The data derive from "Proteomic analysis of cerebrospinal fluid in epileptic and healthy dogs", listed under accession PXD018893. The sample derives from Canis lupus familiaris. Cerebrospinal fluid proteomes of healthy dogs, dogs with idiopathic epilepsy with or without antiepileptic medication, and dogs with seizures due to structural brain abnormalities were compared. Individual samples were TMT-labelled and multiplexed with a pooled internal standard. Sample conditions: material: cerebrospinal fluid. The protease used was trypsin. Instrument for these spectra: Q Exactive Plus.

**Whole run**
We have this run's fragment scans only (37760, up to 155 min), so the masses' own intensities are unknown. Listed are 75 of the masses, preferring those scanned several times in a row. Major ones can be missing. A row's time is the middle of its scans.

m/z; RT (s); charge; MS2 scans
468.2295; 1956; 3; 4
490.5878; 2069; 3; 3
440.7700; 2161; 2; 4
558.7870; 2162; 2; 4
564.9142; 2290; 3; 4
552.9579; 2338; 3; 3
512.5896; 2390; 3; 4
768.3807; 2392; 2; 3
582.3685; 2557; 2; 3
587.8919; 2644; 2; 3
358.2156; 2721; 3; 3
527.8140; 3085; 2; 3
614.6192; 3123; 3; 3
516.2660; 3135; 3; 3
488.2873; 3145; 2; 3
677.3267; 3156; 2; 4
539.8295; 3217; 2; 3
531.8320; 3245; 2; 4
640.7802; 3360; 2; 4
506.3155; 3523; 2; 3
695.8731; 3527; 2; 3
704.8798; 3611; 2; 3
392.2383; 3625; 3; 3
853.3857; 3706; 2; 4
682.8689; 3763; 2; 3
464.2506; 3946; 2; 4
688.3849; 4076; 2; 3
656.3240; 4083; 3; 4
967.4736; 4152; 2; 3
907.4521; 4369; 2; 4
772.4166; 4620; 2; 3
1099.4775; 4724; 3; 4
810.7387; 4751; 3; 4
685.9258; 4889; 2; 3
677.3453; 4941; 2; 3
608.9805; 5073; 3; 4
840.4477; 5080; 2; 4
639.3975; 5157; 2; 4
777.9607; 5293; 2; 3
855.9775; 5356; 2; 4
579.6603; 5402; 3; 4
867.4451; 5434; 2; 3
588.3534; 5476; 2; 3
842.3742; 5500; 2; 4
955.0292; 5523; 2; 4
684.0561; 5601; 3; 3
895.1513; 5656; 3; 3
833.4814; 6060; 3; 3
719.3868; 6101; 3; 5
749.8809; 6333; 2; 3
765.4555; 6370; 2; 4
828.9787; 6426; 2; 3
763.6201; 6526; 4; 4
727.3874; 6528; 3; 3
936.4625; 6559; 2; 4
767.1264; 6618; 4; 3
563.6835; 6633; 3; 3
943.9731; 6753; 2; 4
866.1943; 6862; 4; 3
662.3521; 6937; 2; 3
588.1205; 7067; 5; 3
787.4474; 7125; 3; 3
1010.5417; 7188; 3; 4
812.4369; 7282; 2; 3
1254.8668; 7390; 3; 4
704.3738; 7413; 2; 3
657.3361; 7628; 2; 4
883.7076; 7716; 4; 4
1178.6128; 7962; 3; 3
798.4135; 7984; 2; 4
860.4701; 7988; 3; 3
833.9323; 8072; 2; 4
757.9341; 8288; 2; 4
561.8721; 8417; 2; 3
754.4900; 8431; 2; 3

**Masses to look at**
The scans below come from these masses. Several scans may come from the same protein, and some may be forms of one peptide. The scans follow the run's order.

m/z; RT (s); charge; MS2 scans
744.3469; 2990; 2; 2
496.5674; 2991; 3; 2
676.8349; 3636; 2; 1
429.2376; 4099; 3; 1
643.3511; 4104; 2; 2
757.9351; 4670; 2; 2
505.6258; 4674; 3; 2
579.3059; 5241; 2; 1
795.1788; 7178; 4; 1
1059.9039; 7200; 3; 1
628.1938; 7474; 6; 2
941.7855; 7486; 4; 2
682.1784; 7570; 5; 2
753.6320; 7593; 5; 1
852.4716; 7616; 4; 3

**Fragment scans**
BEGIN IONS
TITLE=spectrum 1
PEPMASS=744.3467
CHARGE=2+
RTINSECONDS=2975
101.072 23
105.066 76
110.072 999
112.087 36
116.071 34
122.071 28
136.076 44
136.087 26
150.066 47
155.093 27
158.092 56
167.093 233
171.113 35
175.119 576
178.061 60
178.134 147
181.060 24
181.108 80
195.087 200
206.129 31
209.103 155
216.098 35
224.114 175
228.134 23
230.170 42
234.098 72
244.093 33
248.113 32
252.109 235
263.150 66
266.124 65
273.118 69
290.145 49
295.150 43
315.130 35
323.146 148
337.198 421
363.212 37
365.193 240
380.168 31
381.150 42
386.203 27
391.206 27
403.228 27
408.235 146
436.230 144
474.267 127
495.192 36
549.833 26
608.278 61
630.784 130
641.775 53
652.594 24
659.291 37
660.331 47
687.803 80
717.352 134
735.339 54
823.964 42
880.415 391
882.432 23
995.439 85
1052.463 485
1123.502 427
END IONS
Best hit: IGGHAGDYGGEALDR
Est. probability: 99%
Close rivals: none found
From: Hemoglobin subunit alpha (HBA, P60529) (or a close relative)
Ion assignments:
ion	m/z
imm. H	110.072
imm. R-NH3	112.087
imm. Y	136.076
y1-NH3	158.092
GH-CO internal	167.093
b2	171.113
y1	175.119
HA-CO internal	181.108
GH internal	195.087
HA internal	209.103
b3	228.134
AGD internal	244.093
GGH internal	252.109
GHA internal	266.124
y2-NH3	273.118
y2	290.145
GGEA internal	315.130
GGHA internal	323.146
a4	337.198
b4	365.193
HAGD internal	381.150
y3-NH3	386.203
y3	403.228
a5	408.235
b5	436.230
y4	474.267
b7	608.278
y12²⁺	630.784
y13²⁺	659.291
y6	660.331
y14²⁺	687.803
y7	717.352
prec-H2O²⁺	735.339
y8	880.415
y9	995.439
y10	1052.463
y11	1123.502

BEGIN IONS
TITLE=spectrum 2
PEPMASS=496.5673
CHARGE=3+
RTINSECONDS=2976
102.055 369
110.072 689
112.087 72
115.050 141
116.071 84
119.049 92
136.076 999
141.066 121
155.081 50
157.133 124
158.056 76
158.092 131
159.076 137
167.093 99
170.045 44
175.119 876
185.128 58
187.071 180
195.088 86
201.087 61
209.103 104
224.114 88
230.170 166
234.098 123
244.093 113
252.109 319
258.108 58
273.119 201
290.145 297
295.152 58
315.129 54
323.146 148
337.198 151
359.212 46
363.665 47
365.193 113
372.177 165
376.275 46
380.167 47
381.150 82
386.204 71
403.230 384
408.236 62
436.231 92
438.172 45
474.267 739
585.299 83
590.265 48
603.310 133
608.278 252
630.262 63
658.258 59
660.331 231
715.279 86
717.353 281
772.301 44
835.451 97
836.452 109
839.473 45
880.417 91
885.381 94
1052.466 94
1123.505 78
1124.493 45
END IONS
The same neutral mass as scan 1, in a different charge state and at about the same time. The peaks in common include scan 1's y2, y3, y4, y6, y7, y8, y10 and y11.
Best hit: IGGHAGDYGGEALDR
Est. probability: 99%
Close rivals: none found
From: Hemoglobin subunit alpha (HBA, P60529) (or a close relative)
Ion assignments:
ion	m/z
imm. E	102.055
imm. H	110.072
imm. R-NH3	112.087
GG internal	115.050
imm. Y	136.076
AL-CO internal	157.133
y1-NH3	158.092
GE-CO internal	159.076
GH-CO internal	167.093
y1	175.119
AL internal	185.128
GE internal	187.071
GH internal	195.088
EA internal	201.087
HA internal	209.103
AGD internal	244.093
GGH internal	252.109
GEA internal	258.108
y2-NH3	273.119
y2	290.145
GGEA internal	315.129
GGHA internal	323.146
a4	337.198
b4	365.193
HAGD internal	381.150
y3-NH3	386.204
y3	403.230
a5	408.236
b5	436.231
y4	474.267
y5-H2O	585.299
b7-H2O	590.265
y5	603.310
b7	608.278
y6	660.331
y7	717.353
y8	880.417
b10	885.381
y10	1052.466
y11	1123.505

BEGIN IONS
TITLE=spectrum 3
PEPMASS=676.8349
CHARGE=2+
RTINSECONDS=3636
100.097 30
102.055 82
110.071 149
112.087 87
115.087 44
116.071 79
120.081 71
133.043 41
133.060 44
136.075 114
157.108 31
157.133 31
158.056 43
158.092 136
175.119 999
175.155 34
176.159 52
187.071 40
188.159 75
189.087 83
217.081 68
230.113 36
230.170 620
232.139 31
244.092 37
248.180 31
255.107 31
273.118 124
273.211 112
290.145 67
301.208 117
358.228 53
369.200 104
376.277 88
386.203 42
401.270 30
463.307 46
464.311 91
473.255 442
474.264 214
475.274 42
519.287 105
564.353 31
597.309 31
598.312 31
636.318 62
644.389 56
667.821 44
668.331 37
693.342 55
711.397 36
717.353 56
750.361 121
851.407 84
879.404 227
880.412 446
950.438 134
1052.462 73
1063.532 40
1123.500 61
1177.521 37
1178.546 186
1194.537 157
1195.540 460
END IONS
Relative to scan 1, the neutral mass is about 135.02 Da lighter. Recurring here: that scan's y1, y2, y4, y7, y8 and y10. Shifted by that mass: scan 1's b5 to 301.208 (b1 here), b7 to 473.255 (b3 here).
Best hit: (+229.16)-AGDYGGEALDR
Est. probability: 99%
Close rivals: none found
From: Hemoglobin subunit alpha (HBA, P60529) (or a close relative)
Ion assignments:
ion	m/z
imm. E	102.055
imm. R-NH3	112.087
imm. Y	136.075
y1-H2O	157.108
y1-NH3	158.092
y1	175.119
GE internal	187.071
cleaved tag	230.170
GGE internal	244.092
y2-NH3	273.118
a1	273.211
y2	290.145
b1	301.208
b2	358.228
y3-NH3	386.203
b3	473.255
y4	474.264
b4	636.318
prec-H2O²⁺	667.821
b5	693.342
y7	717.353
b6	750.361
a7	851.407
b7	879.404
y8	880.412
b8	950.438
y10	1052.462
b9	1063.532
b10	1178.546

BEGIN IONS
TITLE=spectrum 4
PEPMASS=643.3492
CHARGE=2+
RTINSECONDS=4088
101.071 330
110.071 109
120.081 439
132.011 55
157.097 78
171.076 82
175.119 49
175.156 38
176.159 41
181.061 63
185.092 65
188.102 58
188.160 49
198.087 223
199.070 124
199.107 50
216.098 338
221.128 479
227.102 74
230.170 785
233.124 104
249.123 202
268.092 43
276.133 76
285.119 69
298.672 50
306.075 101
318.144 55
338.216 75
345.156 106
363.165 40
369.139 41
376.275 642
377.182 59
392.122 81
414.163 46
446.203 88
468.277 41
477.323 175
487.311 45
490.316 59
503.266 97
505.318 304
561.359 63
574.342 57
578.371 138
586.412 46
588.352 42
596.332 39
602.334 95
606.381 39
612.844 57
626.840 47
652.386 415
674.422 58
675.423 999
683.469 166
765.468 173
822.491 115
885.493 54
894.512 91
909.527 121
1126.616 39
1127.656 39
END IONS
Best hit: TFQSFPTTK(+229.16)
Est. probability: 90%
Close rivals: none found
From: Hemoglobin subunit alpha (HBA, P60529) (or a close relative)
Ion assignments:
ion	m/z
imm. Q	101.071
imm. F	120.081
a2	221.128
cleaved tag	230.170
b2	249.123
y4²⁺	338.216
FQS-H2O internal	345.156
FQS internal	363.165
y1	376.275
b3	377.182
b4-H2O	446.203
y2	477.323
y3	578.371
y4	675.423
y5	822.491
y6	909.527

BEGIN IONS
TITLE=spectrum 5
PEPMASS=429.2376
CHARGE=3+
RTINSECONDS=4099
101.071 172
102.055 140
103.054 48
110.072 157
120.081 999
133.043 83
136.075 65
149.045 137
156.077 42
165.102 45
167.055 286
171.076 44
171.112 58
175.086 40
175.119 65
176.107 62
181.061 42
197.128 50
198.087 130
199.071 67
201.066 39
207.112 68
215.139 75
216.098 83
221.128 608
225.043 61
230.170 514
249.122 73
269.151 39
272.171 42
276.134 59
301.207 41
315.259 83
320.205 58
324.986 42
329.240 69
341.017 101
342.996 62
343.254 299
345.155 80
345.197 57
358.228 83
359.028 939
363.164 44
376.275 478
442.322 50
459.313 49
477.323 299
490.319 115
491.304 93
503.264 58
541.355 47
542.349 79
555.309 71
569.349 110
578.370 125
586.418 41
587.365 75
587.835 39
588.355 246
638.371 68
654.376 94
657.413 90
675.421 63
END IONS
Same neutral mass as scan 4, at another charge and at about the same time. The peaks in common include that scan's b2, y1, y2, y3 and y4.
Best hit: TFQSFPTTK(+229.16)
Est. probability: 99%
Close rivals: none found
From: Hemoglobin subunit alpha (HBA, P60529) (or a close relative)
Ion assignments:
ion	m/z
imm. Q	101.071
imm. F	120.081
a2	221.128
cleaved tag	230.170
b2	249.122
FQS-H2O internal	345.155
FQS internal	363.164
y1	376.275
y2-H2O	459.313
y2	477.323
y3	578.370
y4-H2O	657.413
y4	675.421

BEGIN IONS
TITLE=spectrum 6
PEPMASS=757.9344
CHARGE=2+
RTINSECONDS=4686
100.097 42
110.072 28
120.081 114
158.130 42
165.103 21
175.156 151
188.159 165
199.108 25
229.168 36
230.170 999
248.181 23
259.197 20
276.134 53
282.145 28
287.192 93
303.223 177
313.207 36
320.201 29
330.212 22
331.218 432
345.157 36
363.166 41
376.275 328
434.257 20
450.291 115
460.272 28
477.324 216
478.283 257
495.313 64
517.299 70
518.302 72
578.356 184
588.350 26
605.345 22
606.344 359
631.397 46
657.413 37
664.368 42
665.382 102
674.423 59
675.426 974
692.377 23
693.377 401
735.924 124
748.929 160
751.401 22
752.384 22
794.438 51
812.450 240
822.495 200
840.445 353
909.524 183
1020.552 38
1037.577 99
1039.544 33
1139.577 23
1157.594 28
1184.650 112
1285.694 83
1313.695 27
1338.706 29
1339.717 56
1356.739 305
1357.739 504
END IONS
Relative to scan 5, the neutral mass is about 229.16 Da heavier. The peaks in common include scan 5's y1, y2 and y4. Shifted by that mass: scan 5's b2 to 478.283.
Best hit: (+229.16)-TFQSFPTTK(+229.16)
Est. probability: 99%
Close rivals: none found
From: Hemoglobin subunit alpha (HBA, P60529) (or a close relative)
Ion assignments:
ion	m/z
imm. F	120.081
PT internal	199.108
cleaved tag	230.170
FQ internal	276.134
a1	303.223
b1	331.218
FQS-H2O internal	345.157
FQS internal	363.166
y1	376.275
a2	450.291
b2-H2O	460.272
y2	477.324
b2	478.283
b3	606.344
y4-H2O	657.413
a4	665.382
y4	675.426
b4	693.377
prec-H2O²⁺	748.929
a5	812.450
y5	822.495
b5	840.445
y6	909.524
y7	1037.577
y8	1184.650

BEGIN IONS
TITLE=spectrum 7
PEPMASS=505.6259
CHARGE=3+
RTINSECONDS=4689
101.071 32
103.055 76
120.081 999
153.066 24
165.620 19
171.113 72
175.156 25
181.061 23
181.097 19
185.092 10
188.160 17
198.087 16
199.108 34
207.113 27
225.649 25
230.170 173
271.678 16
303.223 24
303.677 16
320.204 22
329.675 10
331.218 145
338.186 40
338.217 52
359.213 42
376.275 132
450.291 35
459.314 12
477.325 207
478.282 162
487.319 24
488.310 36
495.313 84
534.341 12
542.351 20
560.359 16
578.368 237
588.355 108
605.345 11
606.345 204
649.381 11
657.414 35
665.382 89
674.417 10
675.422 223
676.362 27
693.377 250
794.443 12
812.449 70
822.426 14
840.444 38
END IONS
The same neutral mass as scan 6, at another charge and at about the same time. Recurring here: that scan's b1, b2, b3, b4, b5, y1, y2 and y4.
Best hit: (+229.16)-TFQSFPTTK(+229.16)
Est. probability: 99%
Close rivals: none found
From: Hemoglobin subunit alpha (HBA, P60529) (or a close relative)
Ion assignments:
ion	m/z
imm. Q	101.071
imm. F	120.081
PT-CO internal	171.113
PT-H2O internal	181.097
PT internal	199.108
cleaved tag	230.170
a1	303.223
b1	331.218
y4²⁺	338.217
y1	376.275
a2	450.291
y2-H2O	459.314
y2	477.325
b2	478.282
y3-H2O	560.359
y3	578.368
b3	606.345
y4-H2O	657.414
a4	665.382
y4	675.422
b4	693.377
a5	812.449
b5-H2O	822.426
b5	840.444

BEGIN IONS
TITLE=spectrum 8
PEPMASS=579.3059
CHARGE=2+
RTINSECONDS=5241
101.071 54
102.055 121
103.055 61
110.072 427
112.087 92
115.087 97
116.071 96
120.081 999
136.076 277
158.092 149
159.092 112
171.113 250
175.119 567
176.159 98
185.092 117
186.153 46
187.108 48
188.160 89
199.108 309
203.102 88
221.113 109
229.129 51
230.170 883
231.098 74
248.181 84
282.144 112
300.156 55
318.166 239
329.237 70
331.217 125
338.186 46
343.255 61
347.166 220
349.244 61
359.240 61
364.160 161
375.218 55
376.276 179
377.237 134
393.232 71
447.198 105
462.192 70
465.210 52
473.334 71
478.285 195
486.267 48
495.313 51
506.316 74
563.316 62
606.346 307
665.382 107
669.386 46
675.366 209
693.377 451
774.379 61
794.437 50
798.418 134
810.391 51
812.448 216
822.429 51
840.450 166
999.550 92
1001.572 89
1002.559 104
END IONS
Compared with scan 6, the neutral mass is about 357.26 Da lighter. Shared peaks include that scan's b1, b2, b3, b4 and b5. Moved by the same mass: that scan's y4 to 318.166 (y3 here).
Best hit: (+229.16)-TFQSFPTT
Est. probability: 99%
Close rivals: none found
From: Hemoglobin subunit alpha (HBA, P60529) (or a close relative)
Ion assignments:
ion	m/z
imm. Q	101.071
y1-H2O	102.055
imm. F	120.081
y2-H2O	203.102
y2	221.113
cleaved tag	230.170
y3-H2O	300.156
y3	318.166
b1	331.217
b2	478.285
b3	606.346
a4	665.382
b4-H2O	675.366
b4	693.377
a5	812.448
b5-H2O	822.429
b5	840.450

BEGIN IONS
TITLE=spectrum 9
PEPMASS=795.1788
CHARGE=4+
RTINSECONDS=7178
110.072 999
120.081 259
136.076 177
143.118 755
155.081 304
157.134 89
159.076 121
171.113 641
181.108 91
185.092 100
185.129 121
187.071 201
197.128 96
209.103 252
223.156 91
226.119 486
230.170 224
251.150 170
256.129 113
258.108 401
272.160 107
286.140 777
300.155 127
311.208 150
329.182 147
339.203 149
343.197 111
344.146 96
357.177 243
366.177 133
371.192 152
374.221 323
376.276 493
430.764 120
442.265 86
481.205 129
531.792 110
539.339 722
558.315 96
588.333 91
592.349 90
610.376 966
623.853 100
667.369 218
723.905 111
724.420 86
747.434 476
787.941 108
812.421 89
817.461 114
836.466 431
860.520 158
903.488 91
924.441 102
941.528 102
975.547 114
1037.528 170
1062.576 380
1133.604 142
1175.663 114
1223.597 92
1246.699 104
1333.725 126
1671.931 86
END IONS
Best hit: VADALTTAVAHLDDLPGALSALSDLHAYK(+229.16)
Est. probability: 99%
Close rivals: none found
From: Hemoglobin subunit alpha (HBA, P60529) (or a close relative)
Ion assignments:
ion	m/z
imm. H	110.072
imm. Y	136.076
a2	143.118
PG internal	155.081
AL-CO internal	157.134
SA internal	159.076
b2	171.113
AH-CO internal	181.108
AL internal	185.129
AD internal	187.071
AH internal	209.103
HL-CO internal	223.156
PGA internal	226.119
cleaved tag	230.170
HL internal	251.150
ADA internal	258.108
TAV internal	272.160
b3	286.140
DAL internal	300.155
a4	329.182
LPGA internal	339.203
TAVA internal	343.197
LDD internal	344.146
b4	357.177
HLD internal	366.177
ADAL internal	371.192
y4²⁺	374.221
y1	376.276
y5²⁺	430.764
HLDD internal	481.205
y7²⁺	531.792
y2	539.339
y8²⁺	588.333
y3	610.376
y9²⁺	623.853
y10²⁺	667.369
y11²⁺	723.905
y4	747.434
y13²⁺	787.941
y14²⁺	836.466
y5	860.520
y24³⁺	903.488
y6	975.547
y7	1062.576
y8	1175.663
y9	1246.699
y10	1333.725
y14	1671.931

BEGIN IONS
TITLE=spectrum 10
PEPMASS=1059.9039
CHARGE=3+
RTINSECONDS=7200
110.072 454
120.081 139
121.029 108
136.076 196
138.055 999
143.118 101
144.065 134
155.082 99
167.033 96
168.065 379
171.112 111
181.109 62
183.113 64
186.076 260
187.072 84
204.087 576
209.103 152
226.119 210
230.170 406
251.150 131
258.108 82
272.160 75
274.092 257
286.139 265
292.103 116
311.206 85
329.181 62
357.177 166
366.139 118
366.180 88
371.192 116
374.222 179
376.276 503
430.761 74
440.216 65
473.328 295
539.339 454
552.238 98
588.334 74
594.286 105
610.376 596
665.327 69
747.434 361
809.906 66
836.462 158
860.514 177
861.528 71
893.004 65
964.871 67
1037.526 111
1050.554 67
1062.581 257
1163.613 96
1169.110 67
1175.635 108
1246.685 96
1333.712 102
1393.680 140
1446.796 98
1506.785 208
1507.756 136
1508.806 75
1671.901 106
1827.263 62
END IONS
Same neutral mass as scan 9, at another charge and at about the same time. Shared peaks include scan 9's y5, y5²⁺, y7, y8²⁺, y9, y10, y14 and y14²⁺.
Best hit: VADALTTAVAHLDDLPGALSALSDLHAYK(+229.16)
Est. probability: 99%
Close rivals: none found
From: Hemoglobin subunit alpha (HBA, P60529) (or a close relative)
Ion assignments:
ion	m/z
imm. H	110.072
imm. Y	136.076
a2	143.118
PG internal	155.082
b2	171.112
AH-CO internal	181.109
AD internal	187.072
AH internal	209.103
PGA internal	226.119
cleaved tag	230.170
HL internal	251.150
ADA internal	258.108
TAV internal	272.160
b3	286.139
a4	329.181
b4	357.177
ADAL internal	371.192
y4²⁺	374.222
y1	376.276
y5²⁺	430.761
y2	539.339
y8²⁺	588.334
y3	610.376
y4	747.434
y14²⁺	836.462
y5	860.514
y15²⁺	893.004
b11	1050.554
y7	1062.581
y9	1246.685
y10	1333.712
b14	1393.680
y11	1446.796
b15	1506.785
y14	1671.901

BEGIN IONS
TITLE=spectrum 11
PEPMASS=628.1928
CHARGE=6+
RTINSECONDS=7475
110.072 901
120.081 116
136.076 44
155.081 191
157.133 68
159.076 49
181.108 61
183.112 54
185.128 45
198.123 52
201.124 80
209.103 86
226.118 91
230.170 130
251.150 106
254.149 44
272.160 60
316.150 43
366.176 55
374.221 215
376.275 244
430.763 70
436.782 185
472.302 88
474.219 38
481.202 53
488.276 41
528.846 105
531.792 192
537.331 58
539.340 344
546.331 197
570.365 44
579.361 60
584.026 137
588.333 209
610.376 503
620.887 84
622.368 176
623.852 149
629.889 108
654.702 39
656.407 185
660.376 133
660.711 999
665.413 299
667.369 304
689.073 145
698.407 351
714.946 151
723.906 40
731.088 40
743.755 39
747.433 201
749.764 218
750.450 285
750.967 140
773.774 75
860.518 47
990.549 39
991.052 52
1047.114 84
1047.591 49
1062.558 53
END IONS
Compared with scan 10, this peptide measures about 586.42 Da heavier. Shared peaks include that scan's y1, y2, y3, y4, y4²⁺, y5, y5²⁺ and y8²⁺.
Best hit: (+229.16)-K(+229.16)VADALTTAVAHLDDLPGALSALSDLHAYK(+229.16)
Est. probability: 99%
Close rivals: none found
From: Hemoglobin subunit alpha (HBA, P60529) (or a close relative)
Ion assignments:
ion	m/z
imm. H	110.072
imm. Y	136.076
PG internal	155.081
AL-CO internal	157.133
SA internal	159.076
AH-CO internal	181.108
LS-H2O internal	183.112
AL internal	185.128
LS internal	201.124
AH internal	209.103
PGA internal	226.118
cleaved tag	230.170
HL internal	251.150
TAV-H2O internal	254.149
TAV internal	272.160
LSD internal	316.150
HLD internal	366.176
y4²⁺	374.221
y1	376.275
y5²⁺	430.763
b4²⁺	436.782
b5²⁺	472.302
HLDD internal	481.202
y6²⁺	488.276
b6²⁺	528.846
y7²⁺	531.792
y2	539.340
b12³⁺	546.331
b7-H2O²⁺	570.365
b7²⁺	579.361
b13³⁺	584.026
y8²⁺	588.333
y3	610.376
b8-H2O²⁺	620.887
b14³⁺	622.368
y9²⁺	623.852
b8²⁺	629.889
b9-H2O²⁺	656.407
b15³⁺	660.711
b9²⁺	665.413
y10²⁺	667.369
b16³⁺	698.407
b10²⁺	714.946
y11²⁺	723.906
y4	747.433
b18³⁺	749.764
y5	860.518
b16²⁺	1047.114

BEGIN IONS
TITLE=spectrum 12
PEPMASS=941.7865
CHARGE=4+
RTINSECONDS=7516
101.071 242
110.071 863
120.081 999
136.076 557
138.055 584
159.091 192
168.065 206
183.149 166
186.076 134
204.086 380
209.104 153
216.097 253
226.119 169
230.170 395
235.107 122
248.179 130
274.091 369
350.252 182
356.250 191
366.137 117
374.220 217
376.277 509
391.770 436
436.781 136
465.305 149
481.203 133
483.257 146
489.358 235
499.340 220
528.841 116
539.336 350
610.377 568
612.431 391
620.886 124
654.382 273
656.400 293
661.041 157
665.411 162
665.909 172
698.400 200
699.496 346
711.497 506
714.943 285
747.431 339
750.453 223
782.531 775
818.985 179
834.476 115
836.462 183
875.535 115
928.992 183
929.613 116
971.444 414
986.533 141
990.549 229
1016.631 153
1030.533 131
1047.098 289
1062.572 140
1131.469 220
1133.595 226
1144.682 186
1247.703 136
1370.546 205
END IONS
Same neutral mass as scan 11, in a different charge state. The peaks in common include scan 11's b10²⁺, b16²⁺, b16³⁺, y1, y2, y3, y4 and y4²⁺.
Best hit: (+229.16)-K(+229.16)VADALTTAVAHLDDLPGALSALSDLHAYK(+229.16)
Est. probability: 90%
Close rivals: none found
From: Hemoglobin subunit alpha (HBA, P60529) (or a close relative)
Ion assignments:
ion	m/z
imm. H	110.071
imm. Y	136.076
PGA internal	226.119
cleaved tag	230.170
y4²⁺	374.220
y1	376.277
b4²⁺	436.781
HLDD internal	481.203
b6²⁺	528.841
y2	539.336
y3	610.377
b8-H2O²⁺	620.886
b9-H2O²⁺	656.400
b9²⁺	665.411
b9²⁺ 13C	665.909
b16³⁺	698.400
b10²⁺	714.943
y4	747.431
b11²⁺	750.453
b12²⁺	818.985
y14²⁺	836.462
b13²⁺	875.535
b15²⁺	990.549
b16²⁺	1047.098
y7	1062.572

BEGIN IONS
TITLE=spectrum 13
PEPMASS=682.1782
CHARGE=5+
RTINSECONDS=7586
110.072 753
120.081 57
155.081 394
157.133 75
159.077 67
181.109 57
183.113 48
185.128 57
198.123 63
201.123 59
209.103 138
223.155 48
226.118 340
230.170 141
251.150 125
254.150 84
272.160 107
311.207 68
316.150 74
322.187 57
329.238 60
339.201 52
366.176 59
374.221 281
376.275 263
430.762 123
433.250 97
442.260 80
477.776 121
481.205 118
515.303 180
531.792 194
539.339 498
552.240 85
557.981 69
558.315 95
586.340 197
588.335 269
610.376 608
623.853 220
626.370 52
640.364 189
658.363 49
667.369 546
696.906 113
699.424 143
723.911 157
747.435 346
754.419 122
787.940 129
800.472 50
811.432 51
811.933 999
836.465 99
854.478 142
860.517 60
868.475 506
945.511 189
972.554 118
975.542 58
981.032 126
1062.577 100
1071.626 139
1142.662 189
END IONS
Compared with scan 10, this peptide measures about 229.16 Da heavier. Shared peaks include scan 10's y3, y4, y4²⁺, y5, y5²⁺, y7, y8²⁺ and y14²⁺. Shifted by that mass: that scan's b3 to 515.303, b4 to 586.340.
Best hit: (+229.16)-VADALTTAVAHLDDLPGALSALSDLHAYK(+229.16)
Est. probability: 99%
Close rivals: none found
From: Hemoglobin subunit alpha (HBA, P60529) (or a close relative)
Ion assignments:
ion	m/z
imm. H	110.072
PG internal	155.081
AL-CO internal	157.133
SA internal	159.077
AH-CO internal	181.109
LS-H2O internal	183.113
AL internal	185.128
LS internal	201.123
AH internal	209.103
HL-CO internal	223.155
PGA internal	226.118
cleaved tag	230.170
HL internal	251.150
TAV-H2O internal	254.150
TAV internal	272.160
LSD internal	316.150
AHL internal	322.187
b1	329.238
LPGA internal	339.201
HLD internal	366.176
y4²⁺	374.221
y1	376.275
y5²⁺	430.762
HLDD internal	481.205
b3	515.303
y7²⁺	531.792
y2	539.339
y14³⁺	557.981
y14³⁺ 13C	558.315
b4	586.340
y8²⁺	588.335
y3	610.376
y9²⁺	623.853
b11²⁺	640.364
y10-H2O²⁺	658.363
y10²⁺	667.369
b12²⁺	696.906
b5	699.424
y11²⁺	723.911
y4	747.435
b13²⁺	754.419
y13²⁺	787.940
b6	800.472
b14²⁺	811.933
y14²⁺	836.465
y5	860.517
b15²⁺	868.475
b17²⁺	945.511
b8	972.554
y6	975.542
b18²⁺	981.032
y7	1062.577
b9	1071.626
b10	1142.662

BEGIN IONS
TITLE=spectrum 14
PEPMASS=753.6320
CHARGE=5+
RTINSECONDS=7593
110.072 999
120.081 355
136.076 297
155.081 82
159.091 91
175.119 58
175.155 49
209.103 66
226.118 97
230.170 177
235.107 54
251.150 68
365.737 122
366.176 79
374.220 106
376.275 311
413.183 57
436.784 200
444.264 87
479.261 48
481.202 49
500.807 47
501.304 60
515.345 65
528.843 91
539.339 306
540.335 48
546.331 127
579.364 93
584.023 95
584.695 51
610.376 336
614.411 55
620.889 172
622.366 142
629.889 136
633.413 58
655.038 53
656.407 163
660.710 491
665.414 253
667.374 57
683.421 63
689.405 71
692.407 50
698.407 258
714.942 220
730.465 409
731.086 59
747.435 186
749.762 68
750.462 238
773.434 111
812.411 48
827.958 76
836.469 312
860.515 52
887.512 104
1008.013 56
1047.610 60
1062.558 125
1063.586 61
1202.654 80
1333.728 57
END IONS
Same neutral mass as scan 12, at another charge. The peaks in common include scan 12's b16³⁺, y1, y2, y3, y4, y4²⁺, y7 and y14²⁺.
Best hit: (+229.16)-K(+229.16)VADALTTAVAHLDDLPGALSALSDLHAYK(+229.16)
Est. probability: 99%
Close rivals: none found
From: Hemoglobin subunit alpha (HBA, P60529) (or a close relative)
Ion assignments:
ion	m/z
imm. H	110.072
imm. Y	136.076
PG internal	155.081
AH internal	209.103
PGA internal	226.118
cleaved tag	230.170
AY internal	235.107
HL internal	251.150
HLD internal	366.176
y4²⁺	374.220
y1	376.275
b4²⁺	436.784
HLDD internal	481.202
b6²⁺	528.843
y2	539.339
b12³⁺	546.331
b7²⁺	579.364
b13³⁺	584.023
y3	610.376
b8-H2O²⁺	620.889
b14³⁺	622.366
b8²⁺	629.889
b9-H2O²⁺	656.407
b15³⁺	660.710
b9²⁺	665.414
y10²⁺	667.374
b16³⁺	698.407
b10²⁺	714.942
y4	747.435
b18³⁺	749.762
b11²⁺	750.462
b19³⁺	773.434
y14-NH3²⁺	827.958
y14²⁺	836.469
y5	860.515
y7	1062.558
y10	1333.728

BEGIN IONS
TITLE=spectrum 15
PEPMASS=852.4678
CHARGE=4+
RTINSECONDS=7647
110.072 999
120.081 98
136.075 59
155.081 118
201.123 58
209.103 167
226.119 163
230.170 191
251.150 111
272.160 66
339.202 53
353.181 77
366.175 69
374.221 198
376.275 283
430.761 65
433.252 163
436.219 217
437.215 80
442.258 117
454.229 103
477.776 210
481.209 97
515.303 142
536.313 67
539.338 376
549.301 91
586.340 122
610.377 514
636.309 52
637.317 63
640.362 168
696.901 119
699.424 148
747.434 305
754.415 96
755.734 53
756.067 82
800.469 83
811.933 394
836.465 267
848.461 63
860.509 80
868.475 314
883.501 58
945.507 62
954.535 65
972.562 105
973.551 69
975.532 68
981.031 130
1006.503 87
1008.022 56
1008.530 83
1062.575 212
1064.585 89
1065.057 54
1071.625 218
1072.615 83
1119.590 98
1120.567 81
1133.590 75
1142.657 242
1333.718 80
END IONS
Same neutral mass as scan 13, at another charge. Recurring here: that scan's y3, y4, y4²⁺, y5, y5²⁺, y6, y7 and y14²⁺.
Best hit: (+229.16)-VADALTTAVAHLDDLPGALSALSDLHAYK(+229.16)
Est. probability: 99%
Close rivals: none found
From: Hemoglobin subunit alpha (HBA, P60529) (or a close relative)
Ion assignments:
ion	m/z
imm. H	110.072
imm. Y	136.075
PG internal	155.081
LS internal	201.123
AH internal	209.103
PGA internal	226.119
cleaved tag	230.170
HL internal	251.150
TAV internal	272.160
LPGA internal	339.202
HLD internal	366.175
y4²⁺	374.221
y1	376.275
y5²⁺	430.761
AHLD internal	437.215
b3	515.303
y2	539.338
b4	586.340
y3	610.377
b11²⁺	640.362
b12²⁺	696.901
b5	699.424
y4	747.434
b13²⁺	754.415
y19³⁺	755.734
y19³⁺ 13C	756.067
b6	800.469
b14²⁺	811.933
y14²⁺	836.465
y5	860.509
b15²⁺	868.475
b7-H2O	883.501
b17²⁺	945.507
b8-H2O	954.535
b8	972.562
y6	975.532
b18²⁺	981.031
y17²⁺	1008.022
y17²⁺ 13C	1008.530
y7	1062.575
y18²⁺	1064.585
b9	1071.625
b10	1142.657
y10	1333.718

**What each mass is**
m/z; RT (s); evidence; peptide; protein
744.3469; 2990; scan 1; IGGHAGDYGGEALDR; HBA (or a close relative)
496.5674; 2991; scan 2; IGGHAGDYGGEALDR; HBA (or a close relative)
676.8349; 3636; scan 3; (+229.16)-AGDYGGEALDR; HBA (or a close relative)
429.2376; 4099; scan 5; TFQSFPTTK(+229.16); HBA (or a close relative)
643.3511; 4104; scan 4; TFQSFPTTK(+229.16); HBA (or a close relative)
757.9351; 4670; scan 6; (+229.16)-TFQSFPTTK(+229.16); HBA (or a close relative)
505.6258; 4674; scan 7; (+229.16)-TFQSFPTTK(+229.16); HBA (or a close relative)
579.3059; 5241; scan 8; (+229.16)-TFQSFPTT; HBA (or a close relative)
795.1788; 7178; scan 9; VADALTTAVAHLDDLPGALSALSDLHAYK(+229.16); HBA (or a close relative)
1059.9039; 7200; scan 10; VADALTTAVAHLDDLPGALSALSDLHAYK(+229.16); HBA (or a close relative)
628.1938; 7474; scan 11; (+229.16)-K(+229.16)VADALTTAVAHLDDLPGALSALSDLHAYK(+229.16); HBA (or a close relative)
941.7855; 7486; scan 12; (+229.16)-K(+229.16)VADALTTAVAHLDDLPGALSALSDLHAYK(+229.16); HBA (or a close relative)
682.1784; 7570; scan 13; (+229.16)-VADALTTAVAHLDDLPGALSALSDLHAYK(+229.16); HBA (or a close relative)
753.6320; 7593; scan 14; (+229.16)-K(+229.16)VADALTTAVAHLDDLPGALSALSDLHAYK(+229.16); HBA (or a close relative)
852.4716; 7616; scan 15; (+229.16)-VADALTTAVAHLDDLPGALSALSDLHAYK(+229.16); HBA (or a close relative)

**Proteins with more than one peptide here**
- Scans 1, 2, 3, 4, 5, 6, 7, 8, 9, 10, 11, 12, 13, 14 and 15: 6 peptides of Hemoglobin subunit alpha (HBA, P60529). These scans cover residues 17-40 and 61-90 of its 141 residues.